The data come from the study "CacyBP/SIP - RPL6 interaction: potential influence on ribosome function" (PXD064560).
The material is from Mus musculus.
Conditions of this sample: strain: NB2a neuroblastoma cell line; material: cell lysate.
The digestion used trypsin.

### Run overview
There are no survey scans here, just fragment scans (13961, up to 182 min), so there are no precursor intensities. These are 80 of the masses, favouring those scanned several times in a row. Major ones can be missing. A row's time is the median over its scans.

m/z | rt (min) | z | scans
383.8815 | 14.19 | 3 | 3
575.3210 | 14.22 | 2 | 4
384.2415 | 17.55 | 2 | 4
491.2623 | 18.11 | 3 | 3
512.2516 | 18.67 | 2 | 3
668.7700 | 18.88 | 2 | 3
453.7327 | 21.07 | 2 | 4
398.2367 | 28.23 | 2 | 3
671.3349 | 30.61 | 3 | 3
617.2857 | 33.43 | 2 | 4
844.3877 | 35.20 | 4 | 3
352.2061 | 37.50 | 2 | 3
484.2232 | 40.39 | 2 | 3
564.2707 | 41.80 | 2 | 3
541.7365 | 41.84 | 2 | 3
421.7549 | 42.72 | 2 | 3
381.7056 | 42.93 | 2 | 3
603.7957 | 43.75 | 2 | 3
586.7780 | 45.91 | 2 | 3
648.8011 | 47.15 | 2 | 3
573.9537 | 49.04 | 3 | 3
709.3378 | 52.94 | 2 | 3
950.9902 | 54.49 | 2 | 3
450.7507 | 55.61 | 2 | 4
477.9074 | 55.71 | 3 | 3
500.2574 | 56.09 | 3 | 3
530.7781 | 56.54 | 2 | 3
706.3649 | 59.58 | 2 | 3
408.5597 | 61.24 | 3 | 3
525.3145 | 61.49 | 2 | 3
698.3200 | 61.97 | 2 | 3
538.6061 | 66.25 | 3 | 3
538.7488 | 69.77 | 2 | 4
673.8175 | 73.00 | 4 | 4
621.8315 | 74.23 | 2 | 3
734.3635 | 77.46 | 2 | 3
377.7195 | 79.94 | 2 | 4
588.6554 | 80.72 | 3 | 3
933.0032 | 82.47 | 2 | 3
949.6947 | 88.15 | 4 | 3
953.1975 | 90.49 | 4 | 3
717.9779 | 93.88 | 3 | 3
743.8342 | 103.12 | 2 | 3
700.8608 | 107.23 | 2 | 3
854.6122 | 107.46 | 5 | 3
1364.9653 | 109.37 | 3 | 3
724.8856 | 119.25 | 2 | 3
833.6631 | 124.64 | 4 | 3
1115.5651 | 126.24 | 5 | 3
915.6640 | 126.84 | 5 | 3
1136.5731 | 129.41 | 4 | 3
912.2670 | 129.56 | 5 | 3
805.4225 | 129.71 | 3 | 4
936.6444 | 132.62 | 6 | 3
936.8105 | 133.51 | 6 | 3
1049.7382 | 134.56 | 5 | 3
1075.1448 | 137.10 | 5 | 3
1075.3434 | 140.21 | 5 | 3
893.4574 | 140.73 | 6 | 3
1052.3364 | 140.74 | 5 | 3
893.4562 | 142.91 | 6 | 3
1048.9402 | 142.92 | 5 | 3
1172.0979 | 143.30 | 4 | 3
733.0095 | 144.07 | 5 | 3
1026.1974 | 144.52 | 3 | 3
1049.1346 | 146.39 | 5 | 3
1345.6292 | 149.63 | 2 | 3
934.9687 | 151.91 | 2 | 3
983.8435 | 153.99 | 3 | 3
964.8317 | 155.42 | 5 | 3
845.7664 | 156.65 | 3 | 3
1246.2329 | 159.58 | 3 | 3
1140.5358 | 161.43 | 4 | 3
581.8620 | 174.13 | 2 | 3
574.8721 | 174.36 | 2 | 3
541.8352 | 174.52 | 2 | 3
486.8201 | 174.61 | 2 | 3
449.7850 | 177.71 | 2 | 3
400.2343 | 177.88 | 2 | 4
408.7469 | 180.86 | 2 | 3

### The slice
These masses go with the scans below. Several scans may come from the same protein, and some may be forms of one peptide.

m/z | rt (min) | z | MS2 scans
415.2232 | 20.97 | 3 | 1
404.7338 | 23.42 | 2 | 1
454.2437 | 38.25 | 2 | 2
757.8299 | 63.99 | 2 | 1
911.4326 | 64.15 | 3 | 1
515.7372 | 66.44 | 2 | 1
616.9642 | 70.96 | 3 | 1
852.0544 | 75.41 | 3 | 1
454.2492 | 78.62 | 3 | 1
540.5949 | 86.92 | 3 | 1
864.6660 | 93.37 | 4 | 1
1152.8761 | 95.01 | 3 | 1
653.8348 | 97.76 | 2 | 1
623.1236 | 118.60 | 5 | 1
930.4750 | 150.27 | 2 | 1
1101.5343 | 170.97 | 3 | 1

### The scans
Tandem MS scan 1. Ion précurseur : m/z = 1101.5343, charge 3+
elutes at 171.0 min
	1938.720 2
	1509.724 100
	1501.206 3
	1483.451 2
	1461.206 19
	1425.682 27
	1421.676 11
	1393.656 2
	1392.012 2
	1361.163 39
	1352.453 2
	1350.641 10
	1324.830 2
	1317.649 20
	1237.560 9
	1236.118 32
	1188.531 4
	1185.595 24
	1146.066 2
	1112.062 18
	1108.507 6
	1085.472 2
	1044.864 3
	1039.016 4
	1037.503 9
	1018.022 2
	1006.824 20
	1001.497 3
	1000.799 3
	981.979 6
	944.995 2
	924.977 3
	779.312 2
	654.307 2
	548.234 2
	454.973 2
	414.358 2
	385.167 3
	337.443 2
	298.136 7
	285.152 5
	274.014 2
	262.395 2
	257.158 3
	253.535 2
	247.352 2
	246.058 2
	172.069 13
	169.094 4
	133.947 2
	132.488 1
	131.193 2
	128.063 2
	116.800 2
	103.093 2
Peptide call: GNIPAESYTFFIDILLDTIRDEIAGC(mmts)IEK [0.90]
From: 26S proteasome non-ATPase regulatory subunit 8 (Psmd8, Q9CX56)
Labelled peaks:
y12 1393.656
y17^2+ 981.979
y19^2+ +FI 1112.062
y20^2+ +F 1185.595
y21^2+ +T 1236.118
y22^2+ +Y 1317.649
y23^2+ +S 1361.163
y24^2+ +E 1425.682
y25^2+ +A 1461.206
y26^2+ +P 1509.724
y26^3+ 1006.824
b2 +GN 172.069
b3 +I 285.152
y26-NH3^2+ 1501.206
a3 257.158
int(PA) 169.094
int(PAE) 298.136
int(PAES) 385.167

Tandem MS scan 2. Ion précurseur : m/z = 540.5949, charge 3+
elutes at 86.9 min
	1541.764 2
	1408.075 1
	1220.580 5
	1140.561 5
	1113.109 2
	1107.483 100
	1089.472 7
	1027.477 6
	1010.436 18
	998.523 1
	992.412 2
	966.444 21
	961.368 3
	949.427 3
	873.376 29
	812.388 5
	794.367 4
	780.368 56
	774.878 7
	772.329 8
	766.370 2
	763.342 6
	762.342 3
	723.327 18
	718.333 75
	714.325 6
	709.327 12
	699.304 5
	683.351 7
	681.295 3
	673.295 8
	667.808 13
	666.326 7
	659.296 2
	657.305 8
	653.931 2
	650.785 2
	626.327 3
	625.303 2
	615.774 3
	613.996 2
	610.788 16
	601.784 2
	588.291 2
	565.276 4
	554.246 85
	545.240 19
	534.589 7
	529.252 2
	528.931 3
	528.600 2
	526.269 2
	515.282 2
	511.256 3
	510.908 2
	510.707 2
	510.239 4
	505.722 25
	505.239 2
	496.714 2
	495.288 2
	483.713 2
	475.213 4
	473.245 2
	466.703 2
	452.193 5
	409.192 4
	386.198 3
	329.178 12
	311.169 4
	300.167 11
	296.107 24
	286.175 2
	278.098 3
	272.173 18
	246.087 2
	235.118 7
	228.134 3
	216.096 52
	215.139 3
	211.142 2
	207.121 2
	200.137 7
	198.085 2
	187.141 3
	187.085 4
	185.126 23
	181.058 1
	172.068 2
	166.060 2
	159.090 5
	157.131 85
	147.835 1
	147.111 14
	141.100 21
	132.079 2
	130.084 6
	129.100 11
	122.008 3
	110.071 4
Peptide call: ALTNLPHTDFTLC(mmts)K [0.99]
From: Eukaryotic translation initiation factor 3 subunit K (Eif3k, Q9DBZ5)
Labelled peaks:
y1 +K 147.111
y2 +C(mmts) 296.107
y3 +L 409.192
y4 +T 510.239
y5 +F 657.305
y6 +D 772.329
y7 +T 873.376
y8 +H 1010.436
y8^2+ 505.722
y9 +P 1107.483
y9^2+ 554.246
y10 +L 1220.580
y10^2+ 610.788
y11^2+ +N 667.808
y12^2+ +T 718.333
y13^2+ +L 774.878
b2 +AL 185.126
b3 +T 286.175
y1-H2O 129.100
y1-NH3 130.084
y2-H2O 278.098
y8-H2O 992.412
y8-H2O^2+ 496.714
y9-H2O 1089.472
y9-H2O^2+ 545.240
y10-H2O^2+ 601.784
y11-NH3^2+ 659.296
y12-H2O^2+ 709.327
y13-NH3^2+ 766.370
b5-H2O 495.288
b9-H2O^2+ 473.245
a2 157.131
parent-H2O^3+ 534.589
int(LT-CO) 187.141
int(TN-H2O) 198.085
int(NL-CO) 200.137
int(PH-CO) 207.121
int(LP) 211.142
int(LT) 215.139
int(TN) 216.096
int(NL) 228.134
int(PH) 235.118
int(LTN-H2O) 311.169
int(LTN) 329.178
int(PHTDFT) 699.304
immonium H 110.071

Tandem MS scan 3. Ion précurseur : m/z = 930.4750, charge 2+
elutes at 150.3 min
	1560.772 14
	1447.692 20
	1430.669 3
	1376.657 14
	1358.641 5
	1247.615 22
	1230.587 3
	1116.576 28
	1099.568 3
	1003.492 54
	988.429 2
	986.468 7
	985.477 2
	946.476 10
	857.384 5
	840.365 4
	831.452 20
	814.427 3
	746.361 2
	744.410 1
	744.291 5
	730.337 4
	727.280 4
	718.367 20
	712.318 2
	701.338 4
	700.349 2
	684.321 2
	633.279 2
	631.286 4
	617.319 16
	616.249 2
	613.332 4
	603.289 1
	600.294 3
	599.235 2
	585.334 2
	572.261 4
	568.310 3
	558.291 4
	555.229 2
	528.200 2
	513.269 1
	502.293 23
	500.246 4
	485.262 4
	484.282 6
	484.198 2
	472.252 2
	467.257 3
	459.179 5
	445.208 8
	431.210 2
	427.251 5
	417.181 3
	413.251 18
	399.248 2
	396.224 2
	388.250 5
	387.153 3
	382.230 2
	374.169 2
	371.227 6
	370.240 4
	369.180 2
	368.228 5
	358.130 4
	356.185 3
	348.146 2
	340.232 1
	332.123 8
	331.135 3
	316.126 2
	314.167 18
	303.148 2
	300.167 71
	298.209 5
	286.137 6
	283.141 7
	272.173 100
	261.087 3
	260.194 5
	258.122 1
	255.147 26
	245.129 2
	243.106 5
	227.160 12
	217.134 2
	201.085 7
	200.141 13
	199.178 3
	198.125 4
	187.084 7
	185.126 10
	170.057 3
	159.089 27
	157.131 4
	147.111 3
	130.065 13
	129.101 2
Peptide call: WLLAEMLGDLTDNQLK [0.99]
From: Eukaryotic translation initiation factor 3 subunit K (Eif3k, Q9DBZ5)
Labelled peaks:
y1 +K 147.111
y2 +L 260.194
y3 +Q 388.250
y4 +N 502.293
y5 +D 617.319
y6 +T 718.367
y7 +L 831.452
y8 +D 946.476
y9 +G 1003.492
y10 +L 1116.576
y11 +M 1247.615
y12 +E 1376.657
y13 +A 1447.692
y14 +L 1560.772
b2 +WL 300.167
b3 +L 413.251
b4 +A 484.282
b5 +E 613.332
b12 1358.641
y1-H2O 129.101
y3-H2O 370.240
y3-NH3 371.227
y4-NH3 485.262
y5-NH3 600.294
y6-H2O 700.349
y6-NH3 701.338
y7-NH3 814.427
y9-H2O 985.477
y9-NH3 986.468
y11-NH3 1230.587
y13-NH3 1430.669
a2 272.173
a5 585.334
int(LA-CO) 157.131
int(LA) 185.126
int(AE) 201.085
int(ML-CO) 217.134
int(NQ) 243.106
int(ML) 245.129
int(EM) 261.087
int(LGD) 286.137
int(LLA) 298.209
int(LAE) 314.167
int(AEM) 332.123
int(DNQ) 358.130
int(EML) 374.169
int(LLAE) 427.251
int(LAEM) 445.208
int(TDNQ) 459.179
immonium W 159.089

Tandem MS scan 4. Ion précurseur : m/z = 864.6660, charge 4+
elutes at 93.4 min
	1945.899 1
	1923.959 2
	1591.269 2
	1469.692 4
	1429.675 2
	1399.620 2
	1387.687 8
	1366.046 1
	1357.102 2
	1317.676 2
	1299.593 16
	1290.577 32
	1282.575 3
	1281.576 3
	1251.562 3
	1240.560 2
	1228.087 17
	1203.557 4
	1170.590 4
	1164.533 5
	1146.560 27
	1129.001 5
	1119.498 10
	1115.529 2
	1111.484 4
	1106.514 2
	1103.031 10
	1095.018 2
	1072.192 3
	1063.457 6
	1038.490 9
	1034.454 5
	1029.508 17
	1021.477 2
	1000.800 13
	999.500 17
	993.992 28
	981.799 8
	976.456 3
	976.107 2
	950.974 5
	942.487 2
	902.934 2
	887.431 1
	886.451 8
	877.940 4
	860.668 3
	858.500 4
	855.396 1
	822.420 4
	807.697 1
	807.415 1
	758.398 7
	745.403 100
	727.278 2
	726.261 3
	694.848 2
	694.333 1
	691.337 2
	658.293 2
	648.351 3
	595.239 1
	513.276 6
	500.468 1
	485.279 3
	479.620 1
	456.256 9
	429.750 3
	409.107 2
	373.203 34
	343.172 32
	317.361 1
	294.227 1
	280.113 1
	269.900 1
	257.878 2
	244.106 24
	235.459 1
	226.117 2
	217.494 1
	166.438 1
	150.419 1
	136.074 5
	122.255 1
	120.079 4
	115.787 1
Peptide call: GWVLGPNNYYSFASQQQKPEDSTIPSTELAK [0.99]
From: 26S proteasome non-ATPase regulatory subunit 8 (Psmd8, Q9CX56)
Labelled peaks:
y6 648.351
y7 +P 745.403
y7^2+ 373.203
y8 +I 858.500
y8^2+ 429.750
y13 1387.687
y13^2+ 694.333
y14^2+ +K 758.398
y15^2+ +Q 822.420
y16^2+ +Q 886.451
y18^2+ +SQ 993.992
y19^2+ +A 1029.508
y20^2+ +F 1103.031
y21^2+ +S 1146.560
y22^2+ +Y 1228.087
y26^3+ 981.799
y27^3+ +G 1000.800
y28^3+ +L 1038.490
b2 +GW 244.106
b3 +V 343.172
b4 +L 456.256
b5 +G 513.276
b10 1164.533
b11 +S 1251.562
b13 +FA 1469.692
b23^2+ 1299.593
y16-NH3^2+ 877.940
b22-NH3^2+ 1240.560
b23-H2O^2+ 1290.577
a5 485.279
immonium F 120.079
immonium Y 136.074

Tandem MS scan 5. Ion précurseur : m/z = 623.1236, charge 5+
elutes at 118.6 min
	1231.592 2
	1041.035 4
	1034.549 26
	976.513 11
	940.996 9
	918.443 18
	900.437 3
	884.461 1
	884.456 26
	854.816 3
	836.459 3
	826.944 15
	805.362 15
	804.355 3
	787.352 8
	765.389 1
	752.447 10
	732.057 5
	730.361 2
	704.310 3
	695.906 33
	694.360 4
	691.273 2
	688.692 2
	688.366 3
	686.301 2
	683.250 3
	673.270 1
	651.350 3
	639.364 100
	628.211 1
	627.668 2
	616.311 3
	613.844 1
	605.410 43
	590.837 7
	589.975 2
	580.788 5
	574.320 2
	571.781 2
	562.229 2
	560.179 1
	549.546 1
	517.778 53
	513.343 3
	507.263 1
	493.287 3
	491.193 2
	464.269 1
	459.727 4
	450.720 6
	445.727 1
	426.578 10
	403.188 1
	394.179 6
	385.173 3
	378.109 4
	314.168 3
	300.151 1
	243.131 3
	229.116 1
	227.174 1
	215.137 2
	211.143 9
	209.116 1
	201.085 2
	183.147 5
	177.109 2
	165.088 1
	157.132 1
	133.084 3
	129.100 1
Peptide call: KDGSASGTTLLEALDC(mmts)ILPPTRPTDKPLR [0.90]
From: Elongation factor 1-alpha 1 (Eef1a1, P10126)
Labelled peaks:
y4 513.343
y10^2+ 590.837
y11^2+ +P 639.364
y11^3+ 426.578
y12^2+ +L 695.906
y12^3+ 464.269
y13^2+ +I 752.447
y14^2+ +C(mmts) 826.944
y15^2+ +D 884.461
y15^3+ 589.975
y16^2+ +L 940.996
y16^3+ 627.668
y17^2+ +A 976.513
y17^3+ 651.350
y18^2+ +E 1041.035
y18^3+ 694.360
y19^3+ +L 732.057
b8 704.310
b9 +T 805.362
b9^2+ 403.188
b10 +L 918.443
b10^2+ 459.727
b12^2+ +LE 580.788
b13^2+ +A 616.311
b15^2+ +LD 730.361
b8-H2O 686.301
b9-H2O 787.352
b9-H2O^2+ 394.179
b10-H2O 900.437
b10-H2O^2+ 450.720
b11-H2O^2+ 507.263
b12-H2O^2+ 571.781
int(LP-CO) 183.147
int(EA) 201.085
int(LP) 211.143
int(TL) 215.137
int(LL) 227.174
int(LD) 229.116
int(LE) 243.131
int(ALD) 300.151
int(LEA) 314.168
int(LDC(mmts)) 378.109
int(LDC(mmts)I) 491.193

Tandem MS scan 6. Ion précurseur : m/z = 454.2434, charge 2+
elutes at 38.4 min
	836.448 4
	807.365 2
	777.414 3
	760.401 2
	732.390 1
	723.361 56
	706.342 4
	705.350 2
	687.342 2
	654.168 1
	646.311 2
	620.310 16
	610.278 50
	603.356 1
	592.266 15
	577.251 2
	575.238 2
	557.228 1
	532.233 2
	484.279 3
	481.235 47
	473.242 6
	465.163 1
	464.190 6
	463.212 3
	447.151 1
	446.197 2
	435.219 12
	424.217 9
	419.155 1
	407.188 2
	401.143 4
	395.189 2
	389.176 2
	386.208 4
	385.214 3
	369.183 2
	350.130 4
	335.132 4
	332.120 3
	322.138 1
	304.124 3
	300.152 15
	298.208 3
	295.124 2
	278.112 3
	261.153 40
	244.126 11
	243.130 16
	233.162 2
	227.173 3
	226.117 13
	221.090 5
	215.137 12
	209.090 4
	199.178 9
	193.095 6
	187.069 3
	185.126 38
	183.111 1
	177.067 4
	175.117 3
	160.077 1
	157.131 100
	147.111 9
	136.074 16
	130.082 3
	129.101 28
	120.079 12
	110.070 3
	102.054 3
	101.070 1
Peptide call: ALLEGYNK [0.99]
From: Dynactin subunit 3 (Dctn3, Q9Z0Y1)
Labelled peaks:
y1 +K 147.111
y2 +N 261.153
y3 +Y 424.217
y4 +G 481.235
y5 +E 610.278
y6 +L 723.361
y7 +L 836.448
b2 +AL 185.126
b3 +L 298.208
b5 +EG 484.279
y1-H2O 129.101
y2-NH3 244.126
y3-NH3 407.188
y5-H2O 592.266
y6-H2O 705.350
y6-NH3 706.342
a2 157.131
int(EG) 187.069
int(GY-CO) 193.095
int(LL-CO) 199.178
int(LE-CO) 215.137
int(GY) 221.090
int(LL) 227.173
int(LE) 243.130
int(YN) 278.112
int(LEG) 300.152
int(EGY-H2O) 332.120
int(GYN) 335.132
int(EGY) 350.130
int(LEGY) 463.212
immonium E 102.054
immonium Y 136.074

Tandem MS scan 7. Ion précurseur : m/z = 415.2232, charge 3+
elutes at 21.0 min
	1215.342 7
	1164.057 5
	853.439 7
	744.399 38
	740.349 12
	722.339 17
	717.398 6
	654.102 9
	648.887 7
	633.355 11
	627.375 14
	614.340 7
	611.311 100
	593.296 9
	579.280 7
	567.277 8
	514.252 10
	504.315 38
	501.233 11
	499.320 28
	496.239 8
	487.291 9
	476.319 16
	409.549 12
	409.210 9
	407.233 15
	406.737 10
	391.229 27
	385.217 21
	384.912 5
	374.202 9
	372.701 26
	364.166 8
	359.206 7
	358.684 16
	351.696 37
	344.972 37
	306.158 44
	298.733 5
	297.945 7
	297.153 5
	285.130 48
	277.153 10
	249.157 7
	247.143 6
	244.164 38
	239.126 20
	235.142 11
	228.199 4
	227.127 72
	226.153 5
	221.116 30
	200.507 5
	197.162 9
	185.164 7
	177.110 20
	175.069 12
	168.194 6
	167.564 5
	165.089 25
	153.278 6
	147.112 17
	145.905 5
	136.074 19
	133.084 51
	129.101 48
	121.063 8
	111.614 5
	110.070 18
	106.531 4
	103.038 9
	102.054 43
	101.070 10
Peptide call: KVYLEPEHTK [0.99]
From: MOB kinase activator 2 (Mob2, Q8VI63)
Labelled peaks:
y1 +K 147.112
y3 +HT 385.217
y4 +E 514.252
y5 +P 611.311
y5^2+ 306.158
y6 +E 740.349
y7 +L 853.439
b3 +KVY 391.229
b4 +L 504.315
b5 +E 633.355
y1-H2O 129.101
y4-H2O 496.239
y5-H2O 593.296
y5-H2O^2+ 297.153
y6-H2O 722.339
b3-NH3 374.202
b4-NH3 487.291
a4 476.319
parent-NH3^3+ 409.549
immonium E 102.054
immonium H 110.070
immonium Y 136.074

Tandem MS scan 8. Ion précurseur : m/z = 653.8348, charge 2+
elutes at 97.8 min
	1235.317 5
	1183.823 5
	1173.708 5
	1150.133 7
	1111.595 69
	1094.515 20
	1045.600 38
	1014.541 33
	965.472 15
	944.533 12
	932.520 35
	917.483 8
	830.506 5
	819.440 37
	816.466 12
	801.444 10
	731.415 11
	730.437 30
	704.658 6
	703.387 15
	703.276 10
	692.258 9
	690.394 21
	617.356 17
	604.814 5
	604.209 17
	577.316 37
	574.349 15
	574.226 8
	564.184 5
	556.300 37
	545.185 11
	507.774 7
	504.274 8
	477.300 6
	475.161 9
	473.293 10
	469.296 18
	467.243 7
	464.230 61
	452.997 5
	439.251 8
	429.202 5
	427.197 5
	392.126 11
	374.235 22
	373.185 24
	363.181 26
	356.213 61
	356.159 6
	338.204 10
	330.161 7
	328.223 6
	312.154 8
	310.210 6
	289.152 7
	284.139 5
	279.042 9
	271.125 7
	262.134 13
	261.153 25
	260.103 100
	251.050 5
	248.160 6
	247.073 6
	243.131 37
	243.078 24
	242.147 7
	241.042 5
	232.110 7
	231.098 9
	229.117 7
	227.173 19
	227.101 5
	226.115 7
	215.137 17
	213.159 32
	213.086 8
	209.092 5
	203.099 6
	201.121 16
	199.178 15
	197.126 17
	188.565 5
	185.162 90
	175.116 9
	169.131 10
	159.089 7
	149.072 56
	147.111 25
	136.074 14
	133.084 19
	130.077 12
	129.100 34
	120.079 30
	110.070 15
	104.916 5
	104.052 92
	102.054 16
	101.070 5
Peptide call: LVEC(mmts)LETVLNK [0.99]
From: AP-2 complex subunit alpha-1 (Ap2a1, P17426)
Labelled peaks:
y1 +K 147.111
y2 +N 261.153
y3 +L 374.235
y5 +TV 574.349
y6 +E 703.387
y7 +L 816.466
y8 +C(mmts) 965.472
y9 +E 1094.515
b2 +LV 213.159
y1-H2O 129.100
a2 185.162
immonium E 102.054

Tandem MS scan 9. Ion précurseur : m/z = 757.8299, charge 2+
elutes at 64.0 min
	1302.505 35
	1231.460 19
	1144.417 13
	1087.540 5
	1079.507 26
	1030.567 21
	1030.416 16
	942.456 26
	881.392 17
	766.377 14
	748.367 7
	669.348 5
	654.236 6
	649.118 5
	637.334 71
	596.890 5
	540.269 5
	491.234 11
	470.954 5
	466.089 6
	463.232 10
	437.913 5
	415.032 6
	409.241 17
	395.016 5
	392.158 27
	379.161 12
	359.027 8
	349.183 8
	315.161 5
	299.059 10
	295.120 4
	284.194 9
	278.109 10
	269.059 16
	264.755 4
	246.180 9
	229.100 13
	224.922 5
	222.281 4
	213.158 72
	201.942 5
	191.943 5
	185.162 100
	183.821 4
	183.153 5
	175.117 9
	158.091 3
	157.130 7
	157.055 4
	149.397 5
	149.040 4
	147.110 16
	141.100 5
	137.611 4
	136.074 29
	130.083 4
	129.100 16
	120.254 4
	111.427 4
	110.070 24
Peptide call: VLASNC(mmts)DEPMYVK [0.99]
From: Small ribosomal subunit protein eS12 (Rps12, P63323)
Labelled peaks:
y1 +K 147.110
y2 +V 246.180
y3 +Y 409.241
y5 +PM 637.334
y6 +E 766.377
y7 +D 881.392
y10 +SNC(mmts) 1231.460
y11 +A 1302.505
b2 +VL 213.158
b3 +A 284.194
y1-H2O 129.100
y1-NH3 130.083
y6-H2O 748.367
a2 185.162
int(PM) 229.100
int(PMY) 392.158
immonium Y 136.074

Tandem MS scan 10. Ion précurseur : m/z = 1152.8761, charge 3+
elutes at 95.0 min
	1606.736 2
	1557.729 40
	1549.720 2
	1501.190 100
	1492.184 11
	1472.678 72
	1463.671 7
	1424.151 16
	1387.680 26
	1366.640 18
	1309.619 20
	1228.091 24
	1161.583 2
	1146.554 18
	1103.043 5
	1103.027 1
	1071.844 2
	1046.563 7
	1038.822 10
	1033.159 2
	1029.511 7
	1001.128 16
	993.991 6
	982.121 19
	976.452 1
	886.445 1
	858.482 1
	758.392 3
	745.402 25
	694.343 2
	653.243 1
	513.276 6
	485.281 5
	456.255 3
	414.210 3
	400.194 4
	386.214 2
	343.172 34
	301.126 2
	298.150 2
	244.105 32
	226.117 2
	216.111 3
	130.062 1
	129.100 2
Compared with scan 4, this peptide measures about 0.97 Da heavier. Recurring here: that scan's y13^2+, y14^2+, y16^2+, y18^2+, y19^2+, y20^2+, y21^2+ and y22^2+. Shifted by that mass, divided by the ion's charge: scan 4's y28^3+ to 1038.822.
Peptide call: GWVLGPN(deam)NYYSFASQQQKPEDSTIPSTELAK [0.85]; or GWVLGPNN(deam)YYSFASQQQKPEDSTIPSTELAK [0.10]
These differ only in where the modification sits.
From: 26S proteasome non-ATPase regulatory subunit 8 (Psmd8, Q9CX56)
Labelled peaks for the first candidate:
y7 745.402
y8 +I 858.482
y10 +ST 1046.563
y11 +D 1161.583
y13 +PE 1387.680
y13^2+ 694.343
y14^2+ +K 758.392
y16^2+ +QQ 886.445
y18^2+ +SQ 993.991
y19^2+ +A 1029.511
y20^2+ +F 1103.043
y21^2+ +S 1146.554
y22^2+ +Y 1228.091
y23^2+ +Y 1309.619
y24^2+ +N 1366.640
y25^2+ +N(deam) 1424.151
y26^2+ +P 1472.678
y27^2+ +G 1501.190
y28^2+ +L 1557.729
y28^3+ 1038.822
y29^3+ +V 1071.844
b2 +GW 244.105
b3 +V 343.172
b4 +L 456.255
b5 +G 513.276
y1-H2O 129.100
y26-H2O^2+ 1463.671
y27-H2O^2+ 1492.184
a2 216.111
a5 485.281

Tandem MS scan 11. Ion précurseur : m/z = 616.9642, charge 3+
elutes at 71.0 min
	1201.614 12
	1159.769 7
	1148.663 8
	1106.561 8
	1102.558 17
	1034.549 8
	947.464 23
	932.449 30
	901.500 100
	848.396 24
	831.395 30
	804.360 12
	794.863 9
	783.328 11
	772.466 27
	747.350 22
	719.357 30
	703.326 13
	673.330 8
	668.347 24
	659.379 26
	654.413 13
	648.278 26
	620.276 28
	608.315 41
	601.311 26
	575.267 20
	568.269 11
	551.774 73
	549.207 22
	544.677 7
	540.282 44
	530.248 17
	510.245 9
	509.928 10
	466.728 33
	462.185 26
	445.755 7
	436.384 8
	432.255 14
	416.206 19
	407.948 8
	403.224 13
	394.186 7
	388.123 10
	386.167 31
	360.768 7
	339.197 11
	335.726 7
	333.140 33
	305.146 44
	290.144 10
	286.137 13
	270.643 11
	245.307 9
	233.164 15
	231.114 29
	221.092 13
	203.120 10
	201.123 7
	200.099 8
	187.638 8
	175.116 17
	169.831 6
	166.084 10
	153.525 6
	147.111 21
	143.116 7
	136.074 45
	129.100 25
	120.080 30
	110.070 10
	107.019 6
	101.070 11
Peptide call: FIC(triox)HVVGITYQHIDR [0.85]; or other [0.15]
From: Eukaryotic translation initiation factor 3 subunit K (Eif3k, Q9DBZ5)
Labelled peaks:
y1 +R 175.116
y2 +D 290.144
y3 +I 403.224
y4 +H 540.282
y4^2+ 270.643
y5 +Q 668.347
y6 +Y 831.395
y6^2+ 416.206
y7 +T 932.449
y7^2+ 466.728
y9 +GI 1102.558
y9^2+ 551.774
y10 +V 1201.614
y10^2+ 601.311
y13^2+ +C(triox)HV 794.863
y13^3+ 530.248
b4 549.207
b5 +V 648.278
b6 +V 747.350
b7 +G 804.360
a2 233.164
a5 620.276
int(C(triox)HV) 388.123
immonium Q 101.070
immonium H 110.070
immonium F 120.080
immonium Y 136.074

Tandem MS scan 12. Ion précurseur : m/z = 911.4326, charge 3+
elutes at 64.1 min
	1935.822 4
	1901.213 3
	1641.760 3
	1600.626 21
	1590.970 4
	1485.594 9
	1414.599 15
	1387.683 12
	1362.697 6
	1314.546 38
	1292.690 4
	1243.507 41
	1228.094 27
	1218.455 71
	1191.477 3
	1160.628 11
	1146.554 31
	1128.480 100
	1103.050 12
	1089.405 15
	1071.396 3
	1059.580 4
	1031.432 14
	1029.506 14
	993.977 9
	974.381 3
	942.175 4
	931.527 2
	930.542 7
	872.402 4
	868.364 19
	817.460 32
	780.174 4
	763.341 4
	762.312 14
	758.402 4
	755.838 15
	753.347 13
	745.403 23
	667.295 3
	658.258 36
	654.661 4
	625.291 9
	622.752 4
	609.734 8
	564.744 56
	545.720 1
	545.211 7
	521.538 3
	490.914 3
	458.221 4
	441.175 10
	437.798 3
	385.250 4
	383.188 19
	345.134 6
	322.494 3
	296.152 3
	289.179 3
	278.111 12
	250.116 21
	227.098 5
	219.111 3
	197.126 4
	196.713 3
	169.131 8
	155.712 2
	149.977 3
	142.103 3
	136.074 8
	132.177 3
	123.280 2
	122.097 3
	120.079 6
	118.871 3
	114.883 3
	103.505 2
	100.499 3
Against scan 4, this peptide measures about 723.36 Da lighter. Shared peaks include that scan's y7, y13, y14^2+, y19^2+, y20^2+, y21^2+ and y22^2+. Moved by the same mass: scan 4's b10 to 441.175 (b3 here).
Peptide call: NYYSFASQQQKPEDSTIPSTELAK [0.90]
From: 26S proteasome non-ATPase regulatory subunit 8 (Psmd8, Q9CX56)
Labelled peaks:
y7 745.403
y13 1387.683
y14^2+ +K 758.402
y19^2+ 1029.506
y20^2+ +F 1103.050
y21^2+ +S 1146.554
y22^2+ +Y 1228.094
b2 +NY 278.111
b3 +Y 441.175
a2 250.116
immonium F 120.079
immonium Y 136.074

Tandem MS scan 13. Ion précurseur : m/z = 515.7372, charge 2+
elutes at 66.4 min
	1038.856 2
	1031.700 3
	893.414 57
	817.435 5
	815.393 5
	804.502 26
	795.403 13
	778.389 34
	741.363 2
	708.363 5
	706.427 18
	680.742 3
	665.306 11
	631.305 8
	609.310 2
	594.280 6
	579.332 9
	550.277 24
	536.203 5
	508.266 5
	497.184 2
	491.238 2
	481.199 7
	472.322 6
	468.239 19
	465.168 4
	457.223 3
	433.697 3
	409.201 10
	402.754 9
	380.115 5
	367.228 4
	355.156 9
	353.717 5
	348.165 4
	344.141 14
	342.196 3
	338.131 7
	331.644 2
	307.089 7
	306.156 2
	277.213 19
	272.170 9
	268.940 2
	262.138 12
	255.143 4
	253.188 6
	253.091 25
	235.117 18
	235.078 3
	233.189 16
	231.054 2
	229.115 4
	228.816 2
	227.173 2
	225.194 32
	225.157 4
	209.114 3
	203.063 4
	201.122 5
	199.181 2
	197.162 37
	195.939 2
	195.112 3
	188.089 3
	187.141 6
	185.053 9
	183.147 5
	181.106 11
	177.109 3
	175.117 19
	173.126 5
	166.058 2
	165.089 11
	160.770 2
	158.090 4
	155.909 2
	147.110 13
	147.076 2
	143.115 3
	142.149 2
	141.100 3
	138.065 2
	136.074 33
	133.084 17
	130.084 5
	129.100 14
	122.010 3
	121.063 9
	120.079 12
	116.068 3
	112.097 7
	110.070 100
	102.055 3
Peptide call: HDLDLIC(mmts)R [0.99]
From: Serine/threonine-protein phosphatase PP1-alpha catalytic subunit (Ppp1ca, P62137) (or a close relative)
Labelled peaks:
y1 +R 175.117
y4 +LIC(mmts) 550.277
y5 +D 665.306
y6 +L 778.389
y7 +D 893.414
b2 +HD 253.091
b4 +LD 481.199
b5 +L 594.280
y1-NH3 158.090
y2-NH3 307.089
b2-H2O 235.078
b3-H2O 348.165
int(LDL) 342.196
int(DLD) 344.141
int(DLDL) 457.223
immonium H 110.070

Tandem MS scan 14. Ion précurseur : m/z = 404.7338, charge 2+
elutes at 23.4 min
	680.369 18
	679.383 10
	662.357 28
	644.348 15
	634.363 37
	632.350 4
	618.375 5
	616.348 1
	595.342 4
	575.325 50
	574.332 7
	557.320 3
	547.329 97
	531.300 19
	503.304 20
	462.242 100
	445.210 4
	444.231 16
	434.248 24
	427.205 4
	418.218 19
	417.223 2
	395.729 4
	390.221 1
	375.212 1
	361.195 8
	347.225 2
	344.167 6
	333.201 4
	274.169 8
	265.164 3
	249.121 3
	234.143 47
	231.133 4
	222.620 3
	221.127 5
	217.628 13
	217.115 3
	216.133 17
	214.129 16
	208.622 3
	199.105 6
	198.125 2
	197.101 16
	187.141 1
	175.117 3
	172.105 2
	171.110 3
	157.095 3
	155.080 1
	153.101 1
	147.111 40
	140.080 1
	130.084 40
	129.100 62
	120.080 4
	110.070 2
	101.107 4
Peptide call: GRFTISK [0.98]
Labelled peaks:
y1 +K 147.111
y2 +S 234.143
y3 +I 347.225
y5 +FT 595.342
b2 +GR 214.129
b3 +F 361.195
b4 +T 462.242
b5 +I 575.325
b6 +S 662.357
y1-H2O 129.100
y1-NH3 130.084
y2-H2O 216.133
y2-NH3 217.115
b2-NH3 197.101
b3-NH3 344.167
b4-H2O 444.231
b4-H2O^2+ 222.620
b5-H2O 557.320
b6-H2O 644.348
a3 333.201
a4 434.248
a5 547.329
a6 634.363
parent-H2O^2+ 395.729
int(FT-CO) 221.127
int(FT) 249.121
immonium K 101.107
immonium F 120.080

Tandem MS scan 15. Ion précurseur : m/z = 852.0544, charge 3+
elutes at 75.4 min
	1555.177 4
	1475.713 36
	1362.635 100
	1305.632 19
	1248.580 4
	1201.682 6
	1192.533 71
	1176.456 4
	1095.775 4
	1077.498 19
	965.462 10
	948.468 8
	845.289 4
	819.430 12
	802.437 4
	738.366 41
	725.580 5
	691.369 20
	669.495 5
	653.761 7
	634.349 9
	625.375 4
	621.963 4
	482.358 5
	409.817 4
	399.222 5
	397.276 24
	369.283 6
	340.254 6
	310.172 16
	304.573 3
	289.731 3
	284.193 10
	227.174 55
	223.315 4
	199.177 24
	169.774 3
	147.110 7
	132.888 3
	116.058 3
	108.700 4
Peptide call: RPLGC(mmts)C(mmts)MILIGIDEEQGPQVYK [0.90]
From: Proteasome subunit alpha type-6 (Psma6, Q9QUM9)
Labelled peaks:
y1 +K 147.110
y2 +Y 310.172
y5 +PQV 634.349
y6 +G 691.369
y7 +Q 819.430
y8 +E 948.468
y9 +E 1077.498
y11 +ID 1305.632
y13 +IG 1475.713
y13^2+ 738.366
b10 1192.533
b12 +GI 1362.635
int(IL-CO) 199.177
int(IL) 227.174
int(LIG) 284.193
int(ILI) 340.254
int(ILIG) 397.276
int(IGID) 399.222

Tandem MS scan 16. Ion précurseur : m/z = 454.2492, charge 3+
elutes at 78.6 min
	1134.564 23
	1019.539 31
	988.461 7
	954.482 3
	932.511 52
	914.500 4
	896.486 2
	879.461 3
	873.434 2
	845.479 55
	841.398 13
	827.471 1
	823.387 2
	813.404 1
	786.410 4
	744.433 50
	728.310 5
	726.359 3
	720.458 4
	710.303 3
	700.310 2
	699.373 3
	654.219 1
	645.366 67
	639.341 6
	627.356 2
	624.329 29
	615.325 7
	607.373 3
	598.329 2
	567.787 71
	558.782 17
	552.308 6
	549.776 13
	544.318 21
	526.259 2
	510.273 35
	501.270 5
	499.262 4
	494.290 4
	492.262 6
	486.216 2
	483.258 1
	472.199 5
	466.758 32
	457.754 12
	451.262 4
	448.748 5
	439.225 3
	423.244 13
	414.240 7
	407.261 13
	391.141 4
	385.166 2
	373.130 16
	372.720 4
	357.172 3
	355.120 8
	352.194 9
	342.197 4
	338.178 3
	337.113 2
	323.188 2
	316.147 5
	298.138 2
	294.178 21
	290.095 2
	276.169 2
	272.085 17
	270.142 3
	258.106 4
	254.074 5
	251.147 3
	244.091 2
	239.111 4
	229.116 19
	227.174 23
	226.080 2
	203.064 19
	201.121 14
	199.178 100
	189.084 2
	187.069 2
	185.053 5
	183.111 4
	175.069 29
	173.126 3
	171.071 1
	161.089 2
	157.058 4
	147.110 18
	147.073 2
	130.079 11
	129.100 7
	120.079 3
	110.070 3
Peptide call: LLDSSTVTHLFK [0.99]
From: Proteasome subunit alpha type-6 (Psma6, Q9QUM9)
Labelled peaks:
y1 +K 147.110
y2 +F 294.178
y3 +L 407.261
y4 +H 544.318
y5 +T 645.366
y5^2+ 323.188
y6 +V 744.433
y6^2+ 372.720
y7 +T 845.479
y7^2+ 423.244
y8 +S 932.511
y8^2+ 466.758
y9 +S 1019.539
y9^2+ 510.273
y10 +D 1134.564
y10^2+ 567.787
y11^2+ +L 624.329
b2 +LL 227.174
b3 +D 342.197
b9 954.482
y1-H2O 129.100
y2-H2O 276.169
y5-H2O 627.356
y7-H2O 827.471
y7-H2O^2+ 414.240
y8-H2O 914.500
y8-H2O^2+ 457.754
y9-H2O^2+ 501.270
y10-H2O^2+ 558.782
y11-H2O^2+ 615.325
a2 199.178
int(SS-H2O) 157.058
int(ST-CO) 161.089
int(TV-CO) 173.126
int(SS) 175.069
int(TV-H2O) 183.111
int(DS-H2O) 185.053
int(ST) 189.084
int(TV) 201.121
int(DS) 203.064
int(LD) 229.116
int(TH) 239.111
int(HL) 251.147
int(DSS-H2O) 272.085
int(DSS) 290.095
int(LDS-H2O) 298.138
int(LDS) 316.147
int(VTH) 338.178
int(THL) 352.194
int(DSST) 391.141
int(TVTH) 439.225
int(VTHL) 451.262
int(THLF) 499.262
immonium H 110.070
immonium F 120.079

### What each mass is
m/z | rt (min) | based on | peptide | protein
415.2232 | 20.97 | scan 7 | KVYLEPEHTK | Mob2
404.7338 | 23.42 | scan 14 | GRFTISK | -
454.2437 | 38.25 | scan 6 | ALLEGYNK | Dctn3
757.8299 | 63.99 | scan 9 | VLASNC(mmts)DEPMYVK | Rps12
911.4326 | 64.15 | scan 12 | NYYSFASQQQKPEDSTIPSTELAK | Psmd8
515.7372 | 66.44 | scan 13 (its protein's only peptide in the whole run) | HDLDLIC(mmts)R | Ppp1ca (or a close relative) (rests on one peptide)
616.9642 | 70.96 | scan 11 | FIC(triox)HVVGITYQHIDR | Eif3k
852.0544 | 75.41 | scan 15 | RPLGC(mmts)C(mmts)MILIGIDEEQGPQVYK | Psma6
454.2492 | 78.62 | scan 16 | LLDSSTVTHLFK | Psma6
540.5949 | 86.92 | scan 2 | ALTNLPHTDFTLC(mmts)K | Eif3k
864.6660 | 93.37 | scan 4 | GWVLGPNNYYSFASQQQKPEDSTIPSTELAK | Psmd8
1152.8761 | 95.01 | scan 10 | GWVLGPN(deam)NYYSFASQQQKPEDSTIPSTELAK (site uncertain) | Psmd8
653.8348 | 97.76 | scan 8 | LVEC(mmts)LETVLNK | Ap2a1
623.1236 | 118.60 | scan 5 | KDGSASGTTLLEALDC(mmts)ILPPTRPTDKPLR | Eef1a1
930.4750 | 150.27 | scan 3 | WLLAEMLGDLTDNQLK | Eif3k
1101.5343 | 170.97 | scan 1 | GNIPAESYTFFIDILLDTIRDEIAGC(mmts)IEK | Psmd8

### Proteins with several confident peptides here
- Scans 1, 4, 10 and 12: 3 peptides of 26S proteasome non-ATPase regulatory subunit 8 (Psmd8, Q9CX56). These scans cover residues 252-280 and 310-340 of its 353 residues.
- Scans 2, 3 and 11: 3 peptides of Eukaryotic translation initiation factor 3 subunit K (Eif3k, Q9DBZ5). These scans cover residues 73-86 and 141-171 of its 218 residues.
- Scans 15 and 16: 2 peptides of Proteasome subunit alpha type-6 (Psma6, Q9QUM9). These scans cover residues 60-71 and 132-153 of its 246 residues.